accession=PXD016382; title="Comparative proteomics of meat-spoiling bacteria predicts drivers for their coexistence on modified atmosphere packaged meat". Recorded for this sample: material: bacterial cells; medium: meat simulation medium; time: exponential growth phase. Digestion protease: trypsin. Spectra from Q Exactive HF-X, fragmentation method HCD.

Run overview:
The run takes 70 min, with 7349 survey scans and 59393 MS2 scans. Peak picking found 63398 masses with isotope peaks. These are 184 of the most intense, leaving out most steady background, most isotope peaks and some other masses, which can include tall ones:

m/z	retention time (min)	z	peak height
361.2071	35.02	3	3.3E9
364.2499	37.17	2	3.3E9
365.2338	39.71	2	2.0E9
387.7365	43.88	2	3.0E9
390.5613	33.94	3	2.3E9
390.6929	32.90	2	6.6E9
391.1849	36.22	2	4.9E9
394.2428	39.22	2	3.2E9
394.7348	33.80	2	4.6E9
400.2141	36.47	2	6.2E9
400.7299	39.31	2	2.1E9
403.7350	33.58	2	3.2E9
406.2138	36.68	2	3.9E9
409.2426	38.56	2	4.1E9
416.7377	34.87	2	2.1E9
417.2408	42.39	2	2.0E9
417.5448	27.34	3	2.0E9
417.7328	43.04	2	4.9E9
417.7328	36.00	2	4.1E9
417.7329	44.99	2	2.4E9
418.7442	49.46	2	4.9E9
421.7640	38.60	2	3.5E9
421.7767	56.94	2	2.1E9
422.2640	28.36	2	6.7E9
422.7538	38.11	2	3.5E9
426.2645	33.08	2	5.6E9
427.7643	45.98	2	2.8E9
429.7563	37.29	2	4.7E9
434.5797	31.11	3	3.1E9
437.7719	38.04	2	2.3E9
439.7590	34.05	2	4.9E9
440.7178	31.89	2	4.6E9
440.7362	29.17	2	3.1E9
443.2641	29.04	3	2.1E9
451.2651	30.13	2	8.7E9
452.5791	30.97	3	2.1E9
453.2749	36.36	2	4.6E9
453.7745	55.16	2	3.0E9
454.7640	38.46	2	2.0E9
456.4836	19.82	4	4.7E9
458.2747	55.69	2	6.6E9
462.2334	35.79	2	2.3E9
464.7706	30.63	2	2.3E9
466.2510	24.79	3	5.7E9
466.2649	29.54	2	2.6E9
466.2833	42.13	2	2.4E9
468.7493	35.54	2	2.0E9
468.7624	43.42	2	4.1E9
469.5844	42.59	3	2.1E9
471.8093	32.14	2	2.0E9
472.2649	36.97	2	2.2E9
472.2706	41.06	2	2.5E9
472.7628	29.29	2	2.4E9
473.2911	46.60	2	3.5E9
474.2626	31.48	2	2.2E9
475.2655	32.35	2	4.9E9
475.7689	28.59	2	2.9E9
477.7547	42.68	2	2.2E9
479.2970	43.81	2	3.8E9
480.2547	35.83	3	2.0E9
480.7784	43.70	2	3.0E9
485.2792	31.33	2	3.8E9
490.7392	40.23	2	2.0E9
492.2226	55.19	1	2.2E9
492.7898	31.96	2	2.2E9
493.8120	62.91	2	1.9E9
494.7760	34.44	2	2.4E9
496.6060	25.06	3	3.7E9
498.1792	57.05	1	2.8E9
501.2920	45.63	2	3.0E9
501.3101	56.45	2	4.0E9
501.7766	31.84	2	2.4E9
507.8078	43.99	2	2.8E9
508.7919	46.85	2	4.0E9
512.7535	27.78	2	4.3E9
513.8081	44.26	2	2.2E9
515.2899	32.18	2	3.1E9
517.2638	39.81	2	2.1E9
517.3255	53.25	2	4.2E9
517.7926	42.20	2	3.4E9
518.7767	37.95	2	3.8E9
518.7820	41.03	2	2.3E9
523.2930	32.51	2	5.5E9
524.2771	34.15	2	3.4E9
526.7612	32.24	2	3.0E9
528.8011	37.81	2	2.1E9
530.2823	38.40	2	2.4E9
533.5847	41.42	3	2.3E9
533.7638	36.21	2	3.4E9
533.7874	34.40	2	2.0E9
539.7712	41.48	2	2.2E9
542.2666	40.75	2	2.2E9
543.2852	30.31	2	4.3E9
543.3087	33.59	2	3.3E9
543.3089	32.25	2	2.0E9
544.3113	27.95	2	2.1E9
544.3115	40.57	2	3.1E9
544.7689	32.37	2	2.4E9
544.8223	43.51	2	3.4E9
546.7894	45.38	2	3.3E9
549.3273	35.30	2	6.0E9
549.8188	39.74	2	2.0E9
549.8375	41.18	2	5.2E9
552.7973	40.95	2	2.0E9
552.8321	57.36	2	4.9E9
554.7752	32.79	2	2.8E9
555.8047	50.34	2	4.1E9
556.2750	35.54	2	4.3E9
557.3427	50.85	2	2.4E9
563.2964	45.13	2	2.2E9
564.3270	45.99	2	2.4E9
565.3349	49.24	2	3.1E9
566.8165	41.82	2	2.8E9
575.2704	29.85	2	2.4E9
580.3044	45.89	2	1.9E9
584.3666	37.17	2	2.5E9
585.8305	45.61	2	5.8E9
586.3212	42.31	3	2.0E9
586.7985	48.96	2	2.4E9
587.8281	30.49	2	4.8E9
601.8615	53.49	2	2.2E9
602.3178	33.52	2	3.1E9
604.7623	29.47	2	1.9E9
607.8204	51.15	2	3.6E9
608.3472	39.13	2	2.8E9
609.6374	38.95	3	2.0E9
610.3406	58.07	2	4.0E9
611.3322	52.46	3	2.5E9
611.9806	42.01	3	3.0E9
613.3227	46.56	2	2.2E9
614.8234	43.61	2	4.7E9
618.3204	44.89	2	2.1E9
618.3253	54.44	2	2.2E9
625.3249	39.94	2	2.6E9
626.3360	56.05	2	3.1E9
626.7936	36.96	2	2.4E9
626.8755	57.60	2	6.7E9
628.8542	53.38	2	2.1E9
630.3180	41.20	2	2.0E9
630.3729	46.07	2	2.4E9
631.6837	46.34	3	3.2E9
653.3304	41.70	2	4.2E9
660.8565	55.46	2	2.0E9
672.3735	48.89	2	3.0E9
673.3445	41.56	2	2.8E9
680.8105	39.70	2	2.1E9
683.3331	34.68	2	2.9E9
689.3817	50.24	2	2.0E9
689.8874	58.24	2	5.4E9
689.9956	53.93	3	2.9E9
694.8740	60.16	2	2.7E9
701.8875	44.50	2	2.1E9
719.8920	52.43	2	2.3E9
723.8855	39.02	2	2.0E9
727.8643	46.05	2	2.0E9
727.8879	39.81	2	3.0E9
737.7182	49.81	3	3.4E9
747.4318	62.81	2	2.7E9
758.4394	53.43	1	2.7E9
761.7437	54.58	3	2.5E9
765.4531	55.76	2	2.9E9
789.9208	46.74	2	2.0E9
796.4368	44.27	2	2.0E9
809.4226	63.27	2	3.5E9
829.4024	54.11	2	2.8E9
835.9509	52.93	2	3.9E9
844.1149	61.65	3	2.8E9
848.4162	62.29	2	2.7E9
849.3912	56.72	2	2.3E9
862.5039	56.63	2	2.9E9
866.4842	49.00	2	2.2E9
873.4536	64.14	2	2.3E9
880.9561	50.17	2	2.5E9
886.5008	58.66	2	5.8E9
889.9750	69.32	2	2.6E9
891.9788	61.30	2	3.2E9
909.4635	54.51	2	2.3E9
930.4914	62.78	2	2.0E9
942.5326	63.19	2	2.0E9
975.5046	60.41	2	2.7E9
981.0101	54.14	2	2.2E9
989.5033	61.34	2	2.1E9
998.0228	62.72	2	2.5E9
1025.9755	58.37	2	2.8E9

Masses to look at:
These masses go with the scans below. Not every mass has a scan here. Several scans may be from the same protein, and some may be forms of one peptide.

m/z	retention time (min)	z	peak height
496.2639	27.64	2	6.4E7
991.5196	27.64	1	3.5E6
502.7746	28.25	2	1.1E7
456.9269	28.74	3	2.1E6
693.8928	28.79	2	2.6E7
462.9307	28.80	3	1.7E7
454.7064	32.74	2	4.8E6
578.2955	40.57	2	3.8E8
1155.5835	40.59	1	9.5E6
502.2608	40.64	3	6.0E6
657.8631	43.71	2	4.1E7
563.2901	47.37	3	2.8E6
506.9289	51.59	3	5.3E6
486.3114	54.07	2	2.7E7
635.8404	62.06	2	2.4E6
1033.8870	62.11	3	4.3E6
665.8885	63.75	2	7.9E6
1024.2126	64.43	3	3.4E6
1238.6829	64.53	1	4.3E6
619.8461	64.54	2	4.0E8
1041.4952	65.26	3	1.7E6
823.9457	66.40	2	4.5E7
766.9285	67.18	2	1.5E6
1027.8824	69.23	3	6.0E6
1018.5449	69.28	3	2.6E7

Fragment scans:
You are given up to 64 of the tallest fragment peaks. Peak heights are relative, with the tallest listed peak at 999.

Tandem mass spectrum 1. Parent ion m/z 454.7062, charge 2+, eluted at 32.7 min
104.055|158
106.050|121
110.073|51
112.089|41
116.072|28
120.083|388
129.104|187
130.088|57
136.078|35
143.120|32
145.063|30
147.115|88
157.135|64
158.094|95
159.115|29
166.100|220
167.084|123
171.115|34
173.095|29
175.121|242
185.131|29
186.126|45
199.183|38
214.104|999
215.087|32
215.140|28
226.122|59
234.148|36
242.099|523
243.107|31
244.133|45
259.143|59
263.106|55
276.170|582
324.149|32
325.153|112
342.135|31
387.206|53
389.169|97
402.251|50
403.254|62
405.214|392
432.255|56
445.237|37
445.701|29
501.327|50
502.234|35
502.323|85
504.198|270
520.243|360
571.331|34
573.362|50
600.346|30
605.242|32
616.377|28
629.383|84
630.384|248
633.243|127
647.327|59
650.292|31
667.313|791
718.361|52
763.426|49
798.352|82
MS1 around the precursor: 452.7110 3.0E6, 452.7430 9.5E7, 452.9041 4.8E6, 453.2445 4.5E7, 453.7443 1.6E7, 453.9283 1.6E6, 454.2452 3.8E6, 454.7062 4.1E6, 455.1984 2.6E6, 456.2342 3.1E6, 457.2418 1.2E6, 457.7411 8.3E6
Fragment assignments: none made
Potential peptides: no confident match

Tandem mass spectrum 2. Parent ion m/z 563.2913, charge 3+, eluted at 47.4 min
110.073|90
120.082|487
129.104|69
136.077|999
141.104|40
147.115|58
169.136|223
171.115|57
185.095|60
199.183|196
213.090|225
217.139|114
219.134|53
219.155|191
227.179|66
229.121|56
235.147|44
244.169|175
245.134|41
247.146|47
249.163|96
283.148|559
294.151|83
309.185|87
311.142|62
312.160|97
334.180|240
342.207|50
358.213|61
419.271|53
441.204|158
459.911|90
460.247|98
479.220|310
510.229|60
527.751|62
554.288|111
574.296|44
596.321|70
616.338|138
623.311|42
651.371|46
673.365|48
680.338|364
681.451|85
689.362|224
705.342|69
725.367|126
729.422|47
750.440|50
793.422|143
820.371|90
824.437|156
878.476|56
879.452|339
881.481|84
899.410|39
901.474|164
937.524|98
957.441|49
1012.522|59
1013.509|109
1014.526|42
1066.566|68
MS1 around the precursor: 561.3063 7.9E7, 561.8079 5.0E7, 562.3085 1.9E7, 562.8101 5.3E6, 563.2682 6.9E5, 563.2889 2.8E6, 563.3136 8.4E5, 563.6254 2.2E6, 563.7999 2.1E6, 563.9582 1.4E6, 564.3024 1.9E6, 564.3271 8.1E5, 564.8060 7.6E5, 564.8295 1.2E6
Fragment assignments: y1 = 147.115; y2 = 244.169; y3 = 358.213; y5 = 596.321; y6 = 725.367; y7 = 824.437; y8 = 937.524; y9 = 1066.566; y12(2+) = 689.362; y12(3+) = 459.911; b2 = 311.142; y1-18 = 129.104; a2 = 283.148; PD-28 internal = 185.095; PD internal = 213.090; VE internal = 229.121; FP internal = 245.134; PDV internal = 312.160; VEI internal = 342.207; PDVE internal = 441.204; PDVEI internal = 554.288; imm H = 110.073; imm F = 120.082; imm Y = 136.077; y12(3+) iso1 = 460.247
Potential peptides:
  YFPDVEIVETHNPK 0.99
Probably mixed in: LGYIGLTDM[Oxidation]K (2+, m/z 563.80): b2 = 171.115; y2 = 294.151; b3 = 334.180; y4 = 510.229; y5 = 623.311; y6 = 680.338; y7 = 793.422; y9 = 1013.509

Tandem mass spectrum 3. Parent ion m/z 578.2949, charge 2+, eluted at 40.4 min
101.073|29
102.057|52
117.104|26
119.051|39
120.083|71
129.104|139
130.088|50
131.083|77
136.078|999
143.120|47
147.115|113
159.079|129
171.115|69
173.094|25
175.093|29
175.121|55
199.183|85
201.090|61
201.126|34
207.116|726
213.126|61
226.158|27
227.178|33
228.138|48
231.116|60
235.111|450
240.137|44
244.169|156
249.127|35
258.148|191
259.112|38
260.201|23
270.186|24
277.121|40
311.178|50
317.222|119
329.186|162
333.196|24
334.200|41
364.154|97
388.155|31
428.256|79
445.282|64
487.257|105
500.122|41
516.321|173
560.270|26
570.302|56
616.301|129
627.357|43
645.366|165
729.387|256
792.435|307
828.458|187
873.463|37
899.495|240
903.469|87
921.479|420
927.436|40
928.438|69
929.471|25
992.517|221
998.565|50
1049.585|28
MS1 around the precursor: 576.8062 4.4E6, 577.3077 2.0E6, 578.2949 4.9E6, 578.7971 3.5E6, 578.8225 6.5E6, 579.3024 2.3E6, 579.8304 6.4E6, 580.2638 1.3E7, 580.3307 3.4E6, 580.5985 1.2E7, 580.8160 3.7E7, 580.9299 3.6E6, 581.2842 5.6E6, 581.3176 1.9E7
Fragment assignments: y1 = 147.115; y2 = 260.201; y3 = 317.222; y4 = 445.282; y5 = 516.321; y6 = 645.366; y7 = 792.435; y8 = 921.479; y9 = 992.517; b2 = 235.111; b3 = 364.154; y1-18 = 129.104; y1-17 = 130.088; y4-17 = 428.256; y6-18 = 627.357; y8-18 = 903.469; a2 = 207.116; GL-28 internal = 143.120; GL internal = 171.115; AE-28 internal = 173.094; AE internal = 201.090; EF-28 internal = 249.127; EF-18 internal = 259.112; EF internal = 277.121; imm Q = 101.073; imm E = 102.057; imm F = 120.083; imm Y = 136.078
Potential peptides:
  YAEFEAQGLK 0.99

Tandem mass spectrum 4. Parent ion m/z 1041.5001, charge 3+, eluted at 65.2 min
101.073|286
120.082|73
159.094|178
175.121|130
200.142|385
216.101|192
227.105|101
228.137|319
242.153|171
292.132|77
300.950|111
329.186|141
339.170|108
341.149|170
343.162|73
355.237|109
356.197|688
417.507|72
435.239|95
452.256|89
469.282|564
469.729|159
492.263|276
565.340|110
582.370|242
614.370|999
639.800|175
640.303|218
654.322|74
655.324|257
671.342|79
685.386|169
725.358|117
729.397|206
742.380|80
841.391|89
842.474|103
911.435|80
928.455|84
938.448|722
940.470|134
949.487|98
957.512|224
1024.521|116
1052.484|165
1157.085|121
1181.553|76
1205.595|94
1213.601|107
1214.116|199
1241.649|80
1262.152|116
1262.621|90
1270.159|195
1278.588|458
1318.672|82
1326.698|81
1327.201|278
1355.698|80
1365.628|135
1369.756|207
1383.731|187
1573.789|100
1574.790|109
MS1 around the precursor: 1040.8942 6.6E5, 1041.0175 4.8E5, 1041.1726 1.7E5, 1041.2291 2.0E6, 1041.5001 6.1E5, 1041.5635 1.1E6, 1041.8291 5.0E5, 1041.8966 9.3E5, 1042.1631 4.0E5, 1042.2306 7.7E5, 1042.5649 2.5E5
Fragment assignments: y1 = 175.121; y3 = 435.239; y4 = 492.263; y5 = 655.324; y7 = 841.391; y8 = 938.448; y8(2+) = 469.729; y9 = 1052.484; y10 = 1181.553; y11 = 1278.588; y11(2+) = 639.800; y12 = 1365.628; b2 = 216.101; b3 = 329.186; b6 = 671.342; b7 = 742.380; b8 = 928.455; b12 = 1326.698; b6-17 = 654.322; b7-17 = 725.358; b8-17 = 911.435; b9-17 = 1024.521; PEN internal = 341.149; LDN internal = 343.162; imm Q = 101.073; imm W = 159.094; y11(2+) iso1 = 640.303
Potential peptides:
  SQLDNLAWLGLDWDESPENPGEYGPYR with an M+1 precursor 0.90

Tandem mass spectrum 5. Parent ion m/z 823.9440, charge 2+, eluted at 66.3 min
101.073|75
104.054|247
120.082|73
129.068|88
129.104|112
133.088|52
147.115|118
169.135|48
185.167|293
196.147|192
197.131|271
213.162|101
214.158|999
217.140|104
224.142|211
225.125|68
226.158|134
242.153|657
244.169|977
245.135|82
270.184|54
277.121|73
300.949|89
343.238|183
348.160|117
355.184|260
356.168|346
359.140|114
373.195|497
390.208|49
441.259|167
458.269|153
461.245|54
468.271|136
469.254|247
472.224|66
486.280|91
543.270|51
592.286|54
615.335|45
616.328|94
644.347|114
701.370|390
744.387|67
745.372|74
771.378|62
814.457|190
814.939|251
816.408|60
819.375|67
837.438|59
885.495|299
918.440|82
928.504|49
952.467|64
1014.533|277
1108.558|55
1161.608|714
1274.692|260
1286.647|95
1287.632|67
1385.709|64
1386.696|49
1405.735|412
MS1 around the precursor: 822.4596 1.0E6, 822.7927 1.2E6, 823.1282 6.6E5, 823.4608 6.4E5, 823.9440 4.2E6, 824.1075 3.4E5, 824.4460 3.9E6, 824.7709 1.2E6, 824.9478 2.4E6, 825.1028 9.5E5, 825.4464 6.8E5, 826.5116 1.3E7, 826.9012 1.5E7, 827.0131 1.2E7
Fragment assignments: y1 = 147.115; y2 = 244.169; y3 = 343.238; y4 = 458.269; y5 = 644.347; y6 = 701.370; y7 = 814.457; y8 = 885.495; y9 = 1014.533; y10 = 1161.608; y11 = 1274.692; y12 = 1405.735; b2 = 242.153; b3 = 373.195; b4 = 486.280; y1-18 = 129.104; y2-18 = 226.158; b2-18 = 224.142; b2-17 = 225.125; b3-18 = 355.184; b3-17 = 356.168; b4-18 = 468.271; b4-17 = 469.254; b5-18 = 615.335; b5-17 = 616.328; b6-18 = 744.387; b6-17 = 745.372; b7-17 = 816.408; b8-18 = 928.504; b11-18 = 1286.647; b11-17 = 1287.632; b12-18 = 1385.709; b12-17 = 1386.696; a1 = 101.073; a2 = 214.158; precursor-18(2+) = 814.939; VP-28 internal = 169.135; VP internal = 197.131; IM-28 internal = 217.140; IM internal = 245.135; FE internal = 277.121; FEA internal = 348.160; GWD internal = 359.140; IFE internal = 390.208; IFEA internal = 461.245; LGWD internal = 472.224; imm M = 104.054; imm F = 120.082
Potential peptides:
  QIMIFEALGWDVPK 0.99

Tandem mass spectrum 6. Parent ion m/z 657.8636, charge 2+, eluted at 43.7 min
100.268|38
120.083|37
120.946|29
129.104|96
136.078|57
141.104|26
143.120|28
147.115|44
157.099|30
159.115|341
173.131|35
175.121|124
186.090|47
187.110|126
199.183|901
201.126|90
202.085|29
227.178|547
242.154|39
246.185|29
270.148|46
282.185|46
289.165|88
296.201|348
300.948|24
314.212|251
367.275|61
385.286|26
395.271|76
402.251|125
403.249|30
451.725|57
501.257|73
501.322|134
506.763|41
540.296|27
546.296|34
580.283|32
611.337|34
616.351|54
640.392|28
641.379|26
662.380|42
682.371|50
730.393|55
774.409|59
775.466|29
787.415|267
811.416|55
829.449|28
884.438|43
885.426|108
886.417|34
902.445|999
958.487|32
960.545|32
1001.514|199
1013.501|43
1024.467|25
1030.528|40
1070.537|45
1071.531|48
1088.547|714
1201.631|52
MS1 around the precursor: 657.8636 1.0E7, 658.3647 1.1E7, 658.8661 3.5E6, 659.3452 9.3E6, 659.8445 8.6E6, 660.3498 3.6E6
Fragment assignments: none made
Potential peptides: unidentified

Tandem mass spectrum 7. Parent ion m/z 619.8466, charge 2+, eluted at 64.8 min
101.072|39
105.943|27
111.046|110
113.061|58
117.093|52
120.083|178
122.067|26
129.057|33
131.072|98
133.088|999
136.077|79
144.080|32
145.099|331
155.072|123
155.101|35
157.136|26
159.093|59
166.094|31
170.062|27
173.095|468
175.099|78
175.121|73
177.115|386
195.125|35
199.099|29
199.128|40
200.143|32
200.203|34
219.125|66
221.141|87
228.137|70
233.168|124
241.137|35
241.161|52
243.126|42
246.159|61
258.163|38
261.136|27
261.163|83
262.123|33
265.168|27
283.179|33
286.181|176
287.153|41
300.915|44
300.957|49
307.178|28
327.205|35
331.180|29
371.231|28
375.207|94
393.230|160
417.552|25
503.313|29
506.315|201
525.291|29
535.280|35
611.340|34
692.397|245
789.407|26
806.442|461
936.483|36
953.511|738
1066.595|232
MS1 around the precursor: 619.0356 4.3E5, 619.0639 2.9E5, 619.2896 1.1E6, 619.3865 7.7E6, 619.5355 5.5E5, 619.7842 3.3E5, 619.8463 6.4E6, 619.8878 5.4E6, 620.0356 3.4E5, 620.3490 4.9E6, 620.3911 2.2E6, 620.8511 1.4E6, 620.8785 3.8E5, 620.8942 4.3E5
Fragment assignments: y1 = 175.121; y2 = 246.159; y3 = 393.230; y4 = 506.315; y5 = 692.397; y6 = 806.442; y7 = 953.511; y8 = 1066.595; b2 = 173.095; b3 = 286.181; y6-17 = 789.407; y7-17 = 936.483; y8-17(2+) = 525.291; a2 = 145.099; IF-28 internal = 233.168; IF internal = 261.163; FN internal = 262.123; IFN internal = 375.207; imm F = 120.083; imm W = 159.093
Potential peptides:
  TAIFNWLFAR 0.99

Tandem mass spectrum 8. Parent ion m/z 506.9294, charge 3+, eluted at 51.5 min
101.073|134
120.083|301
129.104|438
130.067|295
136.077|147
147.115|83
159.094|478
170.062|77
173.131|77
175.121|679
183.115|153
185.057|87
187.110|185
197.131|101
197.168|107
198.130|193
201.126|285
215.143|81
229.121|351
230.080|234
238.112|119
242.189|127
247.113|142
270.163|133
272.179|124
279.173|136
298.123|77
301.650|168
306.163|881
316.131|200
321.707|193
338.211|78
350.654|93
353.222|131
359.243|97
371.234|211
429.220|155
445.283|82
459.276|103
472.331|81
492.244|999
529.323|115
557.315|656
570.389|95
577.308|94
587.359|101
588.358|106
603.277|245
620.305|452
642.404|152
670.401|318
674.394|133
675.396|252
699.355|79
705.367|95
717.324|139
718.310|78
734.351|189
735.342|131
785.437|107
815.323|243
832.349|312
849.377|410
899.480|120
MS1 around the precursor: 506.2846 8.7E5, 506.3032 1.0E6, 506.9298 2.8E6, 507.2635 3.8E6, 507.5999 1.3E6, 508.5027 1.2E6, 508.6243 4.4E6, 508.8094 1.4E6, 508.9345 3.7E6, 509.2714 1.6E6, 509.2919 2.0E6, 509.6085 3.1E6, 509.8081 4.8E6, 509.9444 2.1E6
Fragment assignments: y1 = 175.121; y2 = 306.163; y3 = 492.244; y4 = 620.305; y5 = 734.351; y6 = 849.377; b2 = 242.189; b3 = 371.234; b4 = 557.315; b5 = 670.401; b6 = 785.437; b7 = 899.480; y3-17(2+) = 238.112; y4-17 = 603.277; y5-17 = 717.324; y6-17 = 832.349; b3-18 = 353.222; a4 = 529.323; a5 = 642.404; IN[Deamidated]-28 internal = 201.126; IN[Deamidated] internal = 229.121; N[Deamidated]N internal = 230.080; EW-18 internal = 298.123; EW internal = 316.131; LEW internal = 429.220; imm Q = 101.073; imm W = 159.094
Potential peptides:
  KLEWIN[Deamidated]NQWMR 0.70
  KLEWINN[Deamidated]QWMR 0.30

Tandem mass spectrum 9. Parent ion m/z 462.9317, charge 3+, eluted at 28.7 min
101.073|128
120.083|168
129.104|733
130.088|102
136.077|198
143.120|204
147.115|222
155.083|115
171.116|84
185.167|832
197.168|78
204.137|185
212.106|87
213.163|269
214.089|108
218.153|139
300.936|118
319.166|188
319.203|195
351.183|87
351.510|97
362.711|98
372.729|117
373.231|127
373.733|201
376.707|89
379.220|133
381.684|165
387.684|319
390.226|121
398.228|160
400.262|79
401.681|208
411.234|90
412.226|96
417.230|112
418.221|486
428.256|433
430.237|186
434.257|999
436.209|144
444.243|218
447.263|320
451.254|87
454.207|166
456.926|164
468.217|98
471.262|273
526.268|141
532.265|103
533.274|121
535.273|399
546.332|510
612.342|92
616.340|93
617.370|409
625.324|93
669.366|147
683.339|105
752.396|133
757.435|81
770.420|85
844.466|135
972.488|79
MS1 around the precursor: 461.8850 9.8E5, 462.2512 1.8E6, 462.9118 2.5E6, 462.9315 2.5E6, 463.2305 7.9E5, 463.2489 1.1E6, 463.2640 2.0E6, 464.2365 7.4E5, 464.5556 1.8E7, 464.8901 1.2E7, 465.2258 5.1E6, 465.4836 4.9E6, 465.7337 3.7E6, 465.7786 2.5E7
Fragment assignments: y1 = 147.115; y2 = 218.153; y3 = 319.203; y4 = 447.263; y5 = 546.332; y6 = 617.370; b4 = 428.256; b6 = 612.342; b7 = 669.366; b8 = 770.420; y1-18 = 129.104; y1-17 = 130.088; y4-17 = 430.237; y8-18 = 757.435; y8-18(2+) = 379.220; y9-18 = 844.466; y10-18(2+) = 471.262; b4-17 = 411.234; b8-18(2+) = 376.707; b9-18(2+) = 412.226; a4 = 400.262; precursor-18(3+) = 456.926; imm Q = 101.073
Potential peptides:
  KIDAPSGTAVQTAK 0.99

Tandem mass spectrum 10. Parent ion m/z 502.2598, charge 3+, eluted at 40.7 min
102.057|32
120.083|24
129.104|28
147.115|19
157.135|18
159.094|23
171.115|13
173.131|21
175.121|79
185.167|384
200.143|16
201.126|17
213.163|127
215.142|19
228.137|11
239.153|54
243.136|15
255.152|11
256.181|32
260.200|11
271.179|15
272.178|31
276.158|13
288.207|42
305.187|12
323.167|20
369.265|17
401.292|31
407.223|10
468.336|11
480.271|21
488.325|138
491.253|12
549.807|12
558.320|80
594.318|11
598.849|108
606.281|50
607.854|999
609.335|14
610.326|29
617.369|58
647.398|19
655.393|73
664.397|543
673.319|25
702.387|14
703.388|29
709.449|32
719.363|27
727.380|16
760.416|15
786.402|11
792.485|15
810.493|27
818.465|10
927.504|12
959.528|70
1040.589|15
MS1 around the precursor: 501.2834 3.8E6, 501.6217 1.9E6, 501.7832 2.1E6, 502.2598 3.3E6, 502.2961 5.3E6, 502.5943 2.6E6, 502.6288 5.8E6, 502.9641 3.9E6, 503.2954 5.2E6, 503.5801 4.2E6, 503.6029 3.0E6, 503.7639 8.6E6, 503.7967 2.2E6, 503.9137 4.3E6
Fragment assignments: y1 = 147.115; y3 = 305.187; y5 = 491.253; y6 = 606.281; y7 = 719.363; b6 = 673.319; b7 = 786.402; y1-18 = 129.104; imm E = 102.057; imm F = 120.083
Potential peptides:
  FGHM[Oxidation]ALIIN[Deamidated]GETGK 0.80

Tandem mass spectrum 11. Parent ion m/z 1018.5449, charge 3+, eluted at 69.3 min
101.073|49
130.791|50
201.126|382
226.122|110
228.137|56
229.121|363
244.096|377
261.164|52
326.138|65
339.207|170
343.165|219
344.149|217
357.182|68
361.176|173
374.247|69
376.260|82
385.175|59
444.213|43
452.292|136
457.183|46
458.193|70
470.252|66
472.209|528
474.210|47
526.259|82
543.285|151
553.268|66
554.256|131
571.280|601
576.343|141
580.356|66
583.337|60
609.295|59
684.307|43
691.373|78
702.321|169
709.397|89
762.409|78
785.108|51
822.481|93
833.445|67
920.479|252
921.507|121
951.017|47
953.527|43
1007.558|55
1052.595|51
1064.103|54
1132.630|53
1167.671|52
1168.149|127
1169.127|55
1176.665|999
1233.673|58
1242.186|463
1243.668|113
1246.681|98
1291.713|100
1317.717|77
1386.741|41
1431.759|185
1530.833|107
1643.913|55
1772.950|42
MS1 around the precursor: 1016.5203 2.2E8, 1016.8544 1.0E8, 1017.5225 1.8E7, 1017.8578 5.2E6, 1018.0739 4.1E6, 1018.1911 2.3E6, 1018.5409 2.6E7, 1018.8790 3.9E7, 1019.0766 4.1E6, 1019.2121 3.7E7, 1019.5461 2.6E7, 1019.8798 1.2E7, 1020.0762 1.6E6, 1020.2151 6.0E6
Fragment assignments: y3 = 376.260; y5 = 576.343; y6 = 691.373; y7 = 762.409; y8 = 833.445; y9 = 920.479; y11 = 1132.630; y12 = 1246.681; y13 = 1317.717; y14 = 1431.759; y15 = 1530.833; y16 = 1643.913; y17 = 1772.950; y18(2+) = 951.017; y19(2+) = 1007.558; y20(2+) = 1064.103; y22(2+) = 1176.665; y23(2+) = 1242.186; y24(2+) = 1291.713; b2 = 229.121; b3 = 344.149; b4 = 472.209; b5 = 571.280; b6 = 702.321; y22-17(2+) = 1168.149; y23-17(2+) = 1233.673; b3-18 = 326.138; b5-18 = 553.268; b5-17 = 554.256; b6-18 = 684.307; a2 = 201.126; a4 = 444.213; a5 = 543.285; PQ internal = 226.122; QV internal = 228.137; DQ internal = 244.096; PQL internal = 339.207; DQV internal = 343.165; LDQ internal = 357.182; PQLI internal = 452.292; MPQL internal = 470.252; DQVM internal = 474.210; PQLIQ internal = 580.356; PQLIQE internal = 709.397; imm Q = 101.073
Potential peptides:
  DLDQVMPQLIQELVNANLVSAADAETKK 0.99

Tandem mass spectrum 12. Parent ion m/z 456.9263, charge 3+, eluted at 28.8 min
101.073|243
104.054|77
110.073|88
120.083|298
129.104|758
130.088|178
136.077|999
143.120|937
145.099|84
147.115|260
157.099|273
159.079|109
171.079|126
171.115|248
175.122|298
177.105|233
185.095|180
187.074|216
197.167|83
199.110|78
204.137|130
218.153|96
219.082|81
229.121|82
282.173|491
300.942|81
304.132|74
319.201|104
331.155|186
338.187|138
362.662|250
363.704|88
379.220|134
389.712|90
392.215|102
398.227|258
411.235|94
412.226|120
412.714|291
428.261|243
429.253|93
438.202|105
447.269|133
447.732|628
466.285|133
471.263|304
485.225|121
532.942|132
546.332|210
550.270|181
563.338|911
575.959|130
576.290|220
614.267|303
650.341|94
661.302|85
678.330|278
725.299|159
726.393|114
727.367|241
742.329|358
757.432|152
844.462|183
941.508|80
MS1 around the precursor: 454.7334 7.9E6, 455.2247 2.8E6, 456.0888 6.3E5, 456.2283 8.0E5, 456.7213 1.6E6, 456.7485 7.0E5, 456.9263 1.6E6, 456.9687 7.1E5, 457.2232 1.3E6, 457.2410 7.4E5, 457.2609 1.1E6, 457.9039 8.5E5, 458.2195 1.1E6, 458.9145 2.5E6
Fragment assignments: y1 = 147.115; y2 = 218.153; y3 = 319.201; y5 = 546.332; y8 = 757.432; y8(2+) = 379.220; y9 = 844.462; y10 = 941.508; y10(2+) = 471.263; b4 = 428.261; b9(2+) = 412.226; y1-18 = 129.104; y1-17 = 130.088; y4-18 = 429.253; b4-17 = 411.235; imm Q = 101.073
Potential peptides:
  KIDAPSGT[Dehydrated]AVQTAK 0.35

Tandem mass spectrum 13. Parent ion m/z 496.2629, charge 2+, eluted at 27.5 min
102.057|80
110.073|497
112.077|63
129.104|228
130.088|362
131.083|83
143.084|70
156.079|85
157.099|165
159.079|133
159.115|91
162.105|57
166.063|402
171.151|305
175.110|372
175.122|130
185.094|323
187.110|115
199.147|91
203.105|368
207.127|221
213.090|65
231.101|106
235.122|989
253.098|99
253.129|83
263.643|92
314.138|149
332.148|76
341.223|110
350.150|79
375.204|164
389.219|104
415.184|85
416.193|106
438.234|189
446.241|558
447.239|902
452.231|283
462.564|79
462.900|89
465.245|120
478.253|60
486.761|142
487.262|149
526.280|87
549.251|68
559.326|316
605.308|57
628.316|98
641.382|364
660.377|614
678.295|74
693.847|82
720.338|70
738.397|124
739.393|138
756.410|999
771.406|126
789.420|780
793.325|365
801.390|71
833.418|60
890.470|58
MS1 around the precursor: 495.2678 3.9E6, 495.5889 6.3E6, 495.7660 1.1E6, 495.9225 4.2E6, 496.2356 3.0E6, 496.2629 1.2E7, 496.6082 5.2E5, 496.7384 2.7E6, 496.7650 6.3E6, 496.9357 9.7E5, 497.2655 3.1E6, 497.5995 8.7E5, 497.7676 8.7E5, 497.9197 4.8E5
Fragment assignments: y1 = 175.122; y3 = 375.204; y4 = 446.241; y5 = 559.326; y6 = 660.377; y7 = 789.420; y8 = 890.470; b2 = 203.105; b3 = 332.148; y7-18 = 771.406; b2-18 = 185.094; b3-18 = 314.138; b4-18 = 415.184; a2 = 175.110; precursor-18(2+) = 487.262; imm E = 102.057
Potential peptides:
  TTETIAAER 0.99

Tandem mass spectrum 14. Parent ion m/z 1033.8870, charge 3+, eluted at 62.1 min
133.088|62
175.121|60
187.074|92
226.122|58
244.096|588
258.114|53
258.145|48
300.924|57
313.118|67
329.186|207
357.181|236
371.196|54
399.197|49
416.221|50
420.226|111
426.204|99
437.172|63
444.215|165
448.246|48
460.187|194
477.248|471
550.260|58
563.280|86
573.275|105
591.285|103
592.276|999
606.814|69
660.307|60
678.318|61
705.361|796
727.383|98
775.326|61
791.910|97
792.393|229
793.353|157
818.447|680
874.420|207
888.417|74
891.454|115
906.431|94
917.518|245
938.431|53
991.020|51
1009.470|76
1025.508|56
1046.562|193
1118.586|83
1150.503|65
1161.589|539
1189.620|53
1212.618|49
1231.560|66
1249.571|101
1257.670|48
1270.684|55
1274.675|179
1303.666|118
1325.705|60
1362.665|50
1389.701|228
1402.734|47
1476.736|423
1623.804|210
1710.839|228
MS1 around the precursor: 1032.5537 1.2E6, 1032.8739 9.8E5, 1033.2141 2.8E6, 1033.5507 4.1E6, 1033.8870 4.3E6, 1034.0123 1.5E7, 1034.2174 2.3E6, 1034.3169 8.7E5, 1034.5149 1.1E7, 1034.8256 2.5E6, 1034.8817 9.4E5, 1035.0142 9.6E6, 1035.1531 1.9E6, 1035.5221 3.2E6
Fragment assignments: y4 = 448.246; y5 = 563.280; y9 = 891.454; y11 = 1118.586; y12 = 1189.620; y13 = 1303.666; y14 = 1402.734; b6 = 727.383; b7 = 874.420; b10 = 1212.618; b10(2+) = 606.814; b11 = 1325.705; b13(2+) = 791.910
Potential peptides:
  RDLDQVM[Oxidation]PQLIQELVNANLVSAADAETK with an M+2 precursor 0.90

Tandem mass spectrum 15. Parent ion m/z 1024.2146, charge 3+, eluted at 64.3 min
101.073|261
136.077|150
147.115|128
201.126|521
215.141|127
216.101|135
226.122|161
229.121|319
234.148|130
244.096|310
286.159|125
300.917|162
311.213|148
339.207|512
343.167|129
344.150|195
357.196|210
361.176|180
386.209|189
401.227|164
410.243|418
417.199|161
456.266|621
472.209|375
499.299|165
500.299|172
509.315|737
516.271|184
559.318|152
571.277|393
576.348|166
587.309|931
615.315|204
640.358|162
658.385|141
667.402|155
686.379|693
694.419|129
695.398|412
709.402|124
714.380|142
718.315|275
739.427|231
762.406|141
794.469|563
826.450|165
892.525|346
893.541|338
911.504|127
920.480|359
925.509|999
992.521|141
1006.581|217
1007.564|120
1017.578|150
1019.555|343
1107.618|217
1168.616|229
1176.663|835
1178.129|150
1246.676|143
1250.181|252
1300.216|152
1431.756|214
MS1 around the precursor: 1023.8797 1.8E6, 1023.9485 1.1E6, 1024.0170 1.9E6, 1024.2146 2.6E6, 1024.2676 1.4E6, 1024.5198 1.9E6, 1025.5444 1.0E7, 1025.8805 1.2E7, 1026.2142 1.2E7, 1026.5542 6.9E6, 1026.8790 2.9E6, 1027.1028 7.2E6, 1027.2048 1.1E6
Fragment assignments: y1 = 147.115; y5 = 576.348; y7 = 762.406; y9 = 920.480; y10 = 1019.555; y12 = 1246.676; y14 = 1431.756; y19(2+) = 1007.564; y22(2+) = 1176.663; y23(2+) = 1250.181; b2 = 229.121; b3 = 344.150; b4 = 472.209; b5 = 571.277; b6 = 718.315; y5-17 = 559.318; b9-64 = 992.521; a2 = 201.126; PQL internal = 339.207; DQV internal = 343.167; PQLIQE internal = 709.402; imm Q = 101.073
Potential peptides:
  DLDQVM[Oxidation]PQLIQELVNANLVSAADAETKK with an M+1 precursor 0.90

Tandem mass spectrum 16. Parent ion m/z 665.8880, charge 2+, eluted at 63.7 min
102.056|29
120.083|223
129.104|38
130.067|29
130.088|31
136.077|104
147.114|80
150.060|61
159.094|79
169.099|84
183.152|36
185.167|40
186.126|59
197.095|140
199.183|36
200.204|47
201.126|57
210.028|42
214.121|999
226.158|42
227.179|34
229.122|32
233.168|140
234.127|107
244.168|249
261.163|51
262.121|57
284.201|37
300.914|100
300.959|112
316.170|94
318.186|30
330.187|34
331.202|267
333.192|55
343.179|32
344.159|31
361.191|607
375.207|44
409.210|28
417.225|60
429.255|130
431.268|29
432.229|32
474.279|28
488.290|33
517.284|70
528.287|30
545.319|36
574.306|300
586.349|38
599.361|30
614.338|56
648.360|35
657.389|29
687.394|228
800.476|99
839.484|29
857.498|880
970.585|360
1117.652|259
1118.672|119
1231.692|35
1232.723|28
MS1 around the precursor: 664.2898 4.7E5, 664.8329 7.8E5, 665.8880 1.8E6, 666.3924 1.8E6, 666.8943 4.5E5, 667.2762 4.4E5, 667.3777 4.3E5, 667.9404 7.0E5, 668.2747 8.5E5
Fragment assignments: y1 = 147.114; y2 = 244.168; y3 = 331.202; y4 = 517.284; y5 = 574.306; y6 = 687.394; y7 = 800.476; y8 = 857.498; y8(2+) = 429.255; y9 = 970.585; y10 = 1117.652; y11 = 1231.692; b2 = 214.121; b3 = 361.191; b4 = 474.279; y1-18 = 129.104; y1-17 = 130.088; y2-18 = 226.158; y8-18 = 839.484; b2-17 = 197.095; b3-18 = 343.179; a2 = 186.126; LL-28 internal = 199.183; LL internal = 227.179; FI-28 internal = 233.168; NF-28 internal = 234.127; FI internal = 261.163; NF internal = 262.121; IGL internal = 284.201; FIG internal = 318.186; NFI internal = 375.207; FIGL internal = 431.268; NFIG internal = 432.229; imm F = 120.083; imm W = 159.094
Potential peptides:
  VNFIGLLGWSPK 0.99

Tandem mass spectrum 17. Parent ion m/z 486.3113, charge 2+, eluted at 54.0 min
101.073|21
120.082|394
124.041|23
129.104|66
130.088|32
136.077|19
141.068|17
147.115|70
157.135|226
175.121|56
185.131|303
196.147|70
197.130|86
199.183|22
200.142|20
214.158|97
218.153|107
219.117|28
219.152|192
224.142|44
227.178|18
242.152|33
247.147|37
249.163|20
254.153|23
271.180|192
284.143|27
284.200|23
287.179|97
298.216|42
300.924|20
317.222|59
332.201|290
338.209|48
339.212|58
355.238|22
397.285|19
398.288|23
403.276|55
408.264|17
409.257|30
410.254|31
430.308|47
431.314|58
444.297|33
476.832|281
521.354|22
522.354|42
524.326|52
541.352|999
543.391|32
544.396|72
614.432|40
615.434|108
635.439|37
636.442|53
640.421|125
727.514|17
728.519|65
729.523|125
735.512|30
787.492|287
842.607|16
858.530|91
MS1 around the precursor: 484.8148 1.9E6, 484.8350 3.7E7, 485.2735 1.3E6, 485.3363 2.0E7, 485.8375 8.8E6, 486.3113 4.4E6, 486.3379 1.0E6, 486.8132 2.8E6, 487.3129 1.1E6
Fragment assignments: y1 = 175.121; y4 = 444.297; y5 = 541.352; y5(2+) = 271.180; y6 = 640.421; y7 = 787.492; y8 = 858.530; b2 = 185.131; b3 = 332.201; y5-17 = 524.326; a2 = 157.135; VP internal = 197.130; AF internal = 219.117; FV-28 internal = 219.152; FV internal = 247.147; VPG internal = 254.153; imm F = 120.082
Potential peptides:
  LAFVPGVLR 0.99
Probably mixed in: QLLAIIVAK (2+, m/z 484.84): y1 = 147.115; y2 = 218.153; b2 = 242.152; y3 = 317.222; b3 = 355.238; y4 = 430.308; y5 = 543.391; y6 = 614.432; y7 = 727.514

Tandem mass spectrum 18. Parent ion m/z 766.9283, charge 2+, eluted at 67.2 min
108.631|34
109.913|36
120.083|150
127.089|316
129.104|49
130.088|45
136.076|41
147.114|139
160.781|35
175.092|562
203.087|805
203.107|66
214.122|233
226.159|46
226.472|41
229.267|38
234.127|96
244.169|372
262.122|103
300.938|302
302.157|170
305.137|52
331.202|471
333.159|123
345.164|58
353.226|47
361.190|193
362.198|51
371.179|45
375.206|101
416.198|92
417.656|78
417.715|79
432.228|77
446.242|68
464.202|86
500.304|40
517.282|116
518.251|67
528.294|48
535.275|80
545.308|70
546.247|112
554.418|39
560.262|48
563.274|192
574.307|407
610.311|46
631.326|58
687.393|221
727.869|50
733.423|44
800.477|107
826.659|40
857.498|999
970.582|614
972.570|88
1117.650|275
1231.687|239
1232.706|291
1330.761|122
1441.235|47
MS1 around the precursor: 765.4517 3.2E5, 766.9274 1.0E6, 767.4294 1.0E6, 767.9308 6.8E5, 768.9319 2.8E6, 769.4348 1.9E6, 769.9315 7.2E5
Against scan 16, the neutral mass is about 202.08 Da heavier. Shared peaks include that scan's y4, y5, y6, y7, y8, y9, y10 and y11. Shifted by that mass: scan 16's b2 to 416.198 (b4 here), b3 to 563.274 (b5 here).
Fragment assignments: y1 = 147.114; y2 = 244.169; y3 = 331.202; y4 = 517.282; y5 = 574.307; y6 = 687.393; y7 = 800.477; y8 = 857.498; y9 = 970.582; y10 = 1117.650; y11 = 1231.687; y12 = 1330.761; b2 = 203.087; b3 = 302.157; b4 = 416.198; b5 = 563.274; y1-18 = 129.104; y1-17 = 130.088; y2-18 = 226.159; b5-17 = 546.247; a2 = 175.092; a5 = 535.275; VN internal = 214.122; NF-28 internal = 234.127; NF internal = 262.122; MVN internal = 345.164; VNF internal = 361.190; WSP internal = 371.179; NFI internal = 375.206; NFIG internal = 432.228; imm F = 120.083
Potential peptides:
  AMVNFIGLLGWSPK 0.99

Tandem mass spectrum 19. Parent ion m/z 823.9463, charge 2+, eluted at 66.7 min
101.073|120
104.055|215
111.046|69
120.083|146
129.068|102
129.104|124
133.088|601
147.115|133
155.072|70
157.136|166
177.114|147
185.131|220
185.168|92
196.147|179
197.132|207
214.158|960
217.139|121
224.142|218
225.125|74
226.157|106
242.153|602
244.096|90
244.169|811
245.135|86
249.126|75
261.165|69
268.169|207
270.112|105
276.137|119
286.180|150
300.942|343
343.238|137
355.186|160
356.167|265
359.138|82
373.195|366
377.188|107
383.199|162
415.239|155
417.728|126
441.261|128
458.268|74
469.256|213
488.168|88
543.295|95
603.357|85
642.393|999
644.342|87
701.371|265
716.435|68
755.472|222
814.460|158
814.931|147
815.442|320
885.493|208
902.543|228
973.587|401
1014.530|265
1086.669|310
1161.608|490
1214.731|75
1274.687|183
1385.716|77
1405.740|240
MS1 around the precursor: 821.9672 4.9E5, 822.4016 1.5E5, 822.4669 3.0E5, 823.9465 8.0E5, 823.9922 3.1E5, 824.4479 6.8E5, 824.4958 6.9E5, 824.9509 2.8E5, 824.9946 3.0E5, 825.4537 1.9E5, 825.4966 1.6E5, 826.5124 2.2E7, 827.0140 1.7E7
The same precursor as scan 5 and at about the same time. The peaks in common include scan 5's y5, y6, y7, y8, y9, y10, y11 and y12.
Fragment assignments: y1 = 147.115; y2 = 244.169; y3 = 343.238; y4 = 458.268; y5 = 644.342; y6 = 701.371; y7 = 814.460; y8 = 885.493; y9 = 1014.530; y10 = 1161.608; y11 = 1274.687; y12 = 1405.740; b2 = 242.153; b3 = 373.195; y1-18 = 129.104; y2-18 = 226.157; b2-18 = 224.142; b2-17 = 225.125; b3-18 = 355.186; b3-17 = 356.167; b4-17 = 469.256; b12-18 = 1385.716; a1 = 101.073; a2 = 214.158; precursor-18(2+) = 814.931; precursor-17(2+) = 815.442; VP internal = 197.132; IM-28 internal = 217.139; IM internal = 245.135; IF internal = 261.165; GWD internal = 359.138; imm M = 104.055; imm F = 120.083
Potential peptides:
  QIMIFEALGWDVPK 0.99
Probably mixed in: ALTFQLAFIPGDIIK (2+, m/z 823.99): b2 = 185.131; b3 = 286.180; y6 = 642.393; y7 = 755.472; y8 = 902.543; y9 = 973.587; y10 = 1086.669; y11 = 1214.731

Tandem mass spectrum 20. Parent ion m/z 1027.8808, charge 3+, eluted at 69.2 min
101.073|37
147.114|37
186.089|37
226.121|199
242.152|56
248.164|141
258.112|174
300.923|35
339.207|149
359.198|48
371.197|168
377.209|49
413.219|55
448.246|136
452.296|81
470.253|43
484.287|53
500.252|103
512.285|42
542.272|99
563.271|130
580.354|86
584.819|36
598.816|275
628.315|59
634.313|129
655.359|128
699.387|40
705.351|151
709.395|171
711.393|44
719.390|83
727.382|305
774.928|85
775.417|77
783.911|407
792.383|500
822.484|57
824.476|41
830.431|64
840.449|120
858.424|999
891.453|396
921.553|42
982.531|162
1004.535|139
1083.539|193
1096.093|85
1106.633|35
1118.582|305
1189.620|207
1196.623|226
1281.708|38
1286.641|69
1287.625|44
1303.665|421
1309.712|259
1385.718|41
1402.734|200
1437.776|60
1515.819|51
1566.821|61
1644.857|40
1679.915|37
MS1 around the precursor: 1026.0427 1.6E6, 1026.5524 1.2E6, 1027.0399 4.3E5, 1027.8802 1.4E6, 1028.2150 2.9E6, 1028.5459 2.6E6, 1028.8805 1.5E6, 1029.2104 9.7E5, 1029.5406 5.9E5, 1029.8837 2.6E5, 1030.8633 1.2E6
Fragment assignments: y1 = 147.114; y2 = 248.164; y3 = 377.209; y4 = 448.246; y5 = 563.271; y6 = 634.313; y7 = 705.351; y8 = 792.383; y9 = 891.453; y10 = 1004.535; y11 = 1118.582; y12 = 1189.620; y13 = 1303.665; y14 = 1402.734; y15 = 1515.819; y16 = 1644.857; b4 = 500.252; b5 = 628.315; b6 = 727.382; b7 = 858.424; b9 = 1083.539; b9(2+) = 542.272; b10 = 1196.623; b10(2+) = 598.816; b11 = 1309.712; b11(2+) = 655.359; b12 = 1437.776; b12(2+) = 719.390; b13 = 1566.821; b13(2+) = 783.911; b14(2+) = 840.449; b17(2+) = 982.531; b19(2+) = 1096.093; y3-18 = 359.198; y13-17 = 1286.641; y14-17 = 1385.718; a6 = 699.387; a7 = 830.431; a11 = 1281.708; NA internal = 186.089; PQ internal = 226.121; QL internal = 242.152; QE internal = 258.112; PQL internal = 339.207; IQE internal = 371.197; NANL internal = 413.219; PQLIQ internal = 580.354; PQLIQE internal = 709.395; imm Q = 101.073
Potential peptides:
  RDLDQVMPQLIQELVNANLVSAADAETK 0.99

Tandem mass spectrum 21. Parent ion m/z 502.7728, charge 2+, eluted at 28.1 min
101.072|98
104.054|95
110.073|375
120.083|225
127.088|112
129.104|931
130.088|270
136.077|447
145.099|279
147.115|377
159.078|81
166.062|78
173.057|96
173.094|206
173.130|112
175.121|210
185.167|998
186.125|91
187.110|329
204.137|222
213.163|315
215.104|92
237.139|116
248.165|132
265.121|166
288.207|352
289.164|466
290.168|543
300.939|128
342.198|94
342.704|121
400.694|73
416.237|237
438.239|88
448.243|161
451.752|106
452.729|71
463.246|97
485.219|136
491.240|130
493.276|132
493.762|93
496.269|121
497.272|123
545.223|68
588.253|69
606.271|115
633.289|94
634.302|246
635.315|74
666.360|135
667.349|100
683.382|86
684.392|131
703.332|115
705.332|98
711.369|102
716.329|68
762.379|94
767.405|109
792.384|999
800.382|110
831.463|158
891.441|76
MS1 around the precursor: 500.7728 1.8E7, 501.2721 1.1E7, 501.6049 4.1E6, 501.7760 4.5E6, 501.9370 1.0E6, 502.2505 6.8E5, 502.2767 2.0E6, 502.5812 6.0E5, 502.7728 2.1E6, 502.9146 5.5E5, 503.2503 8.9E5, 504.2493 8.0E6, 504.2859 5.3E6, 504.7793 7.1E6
Compared with scan 20, this peptide measures about 2077.09 Da lighter. The peaks in common include scan 20's y1, y2, y4, y6, y8 and y9.
Fragment assignments: y1 = 147.115; y2 = 248.165; y4 = 448.243; y6 = 634.302; y7 = 705.332; y8 = 792.384; y9 = 891.441; b2 = 213.163; y1-18 = 129.104; y1-17 = 130.088; a2 = 185.167; precursor-18(2+) = 493.762
Potential peptides:
  LVSAADAETK 0.99

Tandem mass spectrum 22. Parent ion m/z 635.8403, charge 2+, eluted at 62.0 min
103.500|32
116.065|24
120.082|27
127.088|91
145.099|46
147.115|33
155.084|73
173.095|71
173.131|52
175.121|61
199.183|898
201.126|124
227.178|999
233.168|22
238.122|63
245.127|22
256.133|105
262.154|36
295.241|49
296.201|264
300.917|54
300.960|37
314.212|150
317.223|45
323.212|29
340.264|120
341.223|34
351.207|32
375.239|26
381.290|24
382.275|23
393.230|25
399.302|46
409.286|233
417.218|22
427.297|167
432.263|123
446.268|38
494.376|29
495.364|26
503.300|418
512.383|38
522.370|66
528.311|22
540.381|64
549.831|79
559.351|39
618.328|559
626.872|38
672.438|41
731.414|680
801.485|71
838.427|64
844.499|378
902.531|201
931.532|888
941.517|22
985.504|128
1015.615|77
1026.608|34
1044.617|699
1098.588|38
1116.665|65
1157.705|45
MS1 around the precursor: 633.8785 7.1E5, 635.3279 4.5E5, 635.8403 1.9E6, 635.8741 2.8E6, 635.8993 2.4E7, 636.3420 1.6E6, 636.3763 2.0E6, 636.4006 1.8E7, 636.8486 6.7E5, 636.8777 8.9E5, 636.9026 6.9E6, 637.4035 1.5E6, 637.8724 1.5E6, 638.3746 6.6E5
Fragment assignments: y1 = 175.121; y3 = 393.230; y6 = 838.427; y7 = 985.504; y8 = 1098.588; b2 = 173.095; b2-18 = 155.084; a2 = 145.099; imm F = 120.082
Potential peptides:
  TAIFNW[Dioxidation]LFAR 0.40

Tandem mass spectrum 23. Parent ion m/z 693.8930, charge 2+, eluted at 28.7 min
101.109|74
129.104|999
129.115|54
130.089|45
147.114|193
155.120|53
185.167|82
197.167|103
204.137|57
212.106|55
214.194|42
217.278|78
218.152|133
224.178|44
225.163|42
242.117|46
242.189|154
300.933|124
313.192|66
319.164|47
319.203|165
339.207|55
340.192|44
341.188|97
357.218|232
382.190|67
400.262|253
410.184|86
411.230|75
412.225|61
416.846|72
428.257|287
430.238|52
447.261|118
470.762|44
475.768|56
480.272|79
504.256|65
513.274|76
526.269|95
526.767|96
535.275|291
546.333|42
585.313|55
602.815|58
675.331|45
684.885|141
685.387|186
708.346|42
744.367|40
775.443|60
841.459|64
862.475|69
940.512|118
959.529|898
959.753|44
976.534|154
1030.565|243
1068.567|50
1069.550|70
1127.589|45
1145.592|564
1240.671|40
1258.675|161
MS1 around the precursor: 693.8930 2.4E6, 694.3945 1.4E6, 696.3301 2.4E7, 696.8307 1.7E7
Same neutral mass as scan 9, in a different charge state and at about the same time. The peaks in common include scan 9's b4, y1, y2, y3, y4 and y5.
Fragment assignments: y1 = 147.114; y2 = 218.152; y3 = 319.203; y4 = 447.261; y5 = 546.333; y8 = 775.443; y9 = 862.475; y10 = 959.529; y10(2+) = 480.272; y11 = 1030.565; y12 = 1145.592; y13 = 1258.675; b2 = 242.189; b3 = 357.218; b4 = 428.257; b9 = 841.459; b10 = 940.512; b10(2+) = 470.762; b11 = 1068.567; b12(2+) = 585.313; b13 = 1240.671; y1-18 = 129.104; y1-17 = 130.089; y4-17 = 430.238; y12-18 = 1127.589; b2-18 = 224.178; b2-17 = 225.163; b3-18 = 339.207; b3-17 = 340.192; b4-17 = 411.230; b9-18(2+) = 412.225; a1 = 101.109; a2 = 214.194; a4 = 400.262; precursor-18(2+) = 684.885; precursor-17(2+) = 685.387; PSG internal = 242.117; PSGTAV internal = 513.274
Potential peptides:
  KIDAPSGTAVQTAK 0.99

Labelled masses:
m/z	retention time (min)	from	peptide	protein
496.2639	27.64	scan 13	TTETIAAER	gltX
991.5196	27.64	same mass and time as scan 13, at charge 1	TTETIAAER	gltX
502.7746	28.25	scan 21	LVSAADAETK	a variant or close relative of gltX
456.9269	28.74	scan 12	KIDAPSGT[Dehydrated]AVQTAK (only a guess)	dapB, if the peptide is right
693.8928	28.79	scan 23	KIDAPSGTAVQTAK	dapB
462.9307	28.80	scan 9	KIDAPSGTAVQTAK	dapB
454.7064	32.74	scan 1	unknown	-
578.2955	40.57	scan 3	YAEFEAQGLK	gltX
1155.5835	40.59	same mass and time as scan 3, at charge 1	YAEFEAQGLK	gltX
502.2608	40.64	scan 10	FGHM[Oxidation]ALIIN[Deamidated]GETGK (uncertain)	gltX, if the peptide is right
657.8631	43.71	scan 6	unknown	-
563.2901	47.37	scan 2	YFPDVEIVETHNPK	dapB
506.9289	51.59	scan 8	KLEWIN[Deamidated]NQWMR (site uncertain)	gltX
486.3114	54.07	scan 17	LAFVPGVLR	dapB
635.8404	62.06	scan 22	TAIFNW[Dioxidation]LFAR (only a guess)	gltX, if the peptide is right
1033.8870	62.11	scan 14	RDLDQVM[Oxidation]PQLIQELVNANLVSAADAETK with an M+2 precursor	a variant or close relative of gltX
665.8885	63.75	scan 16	VNFIGLLGWSPK	gltX
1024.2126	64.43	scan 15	DLDQVM[Oxidation]PQLIQELVNANLVSAADAETKK with an M+1 precursor	a variant or close relative of gltX
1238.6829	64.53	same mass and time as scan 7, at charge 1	TAIFNWLFAR	gltX
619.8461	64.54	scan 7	TAIFNWLFAR	gltX
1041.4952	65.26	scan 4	SQLDNLAWLGLDWDESPENPGEYGPYR with an M+1 precursor	gltX
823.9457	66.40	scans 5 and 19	QIMIFEALGWDVPK	gltX (or a close relative)
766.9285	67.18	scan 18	AMVNFIGLLGWSPK	gltX
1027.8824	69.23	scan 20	RDLDQVMPQLIQELVNANLVSAADAETK	a variant or close relative of gltX
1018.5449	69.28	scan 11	DLDQVMPQLIQELVNANLVSAADAETKK	a variant or close relative of gltX

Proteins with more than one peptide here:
- Scans 2, 9, 17 and 23: 3 peptides of 4-hydroxy-tetrahydrodipicolinate reductase (dapB, A0A9Q3XUW8). These scans cover residues 126-153 and 214-222 of its 241 residues. Scan 12 may belong here too.
- Scans 3, 4, 5, 7, 8, 11, 13, 14, 15, 16, 18, 19, 20 and 21: 11 peptides of Glutamate--tRNA ligase (gltX, A0ABM9V7U8) or of its close relatives. Scans 10 and 22 may belong here too.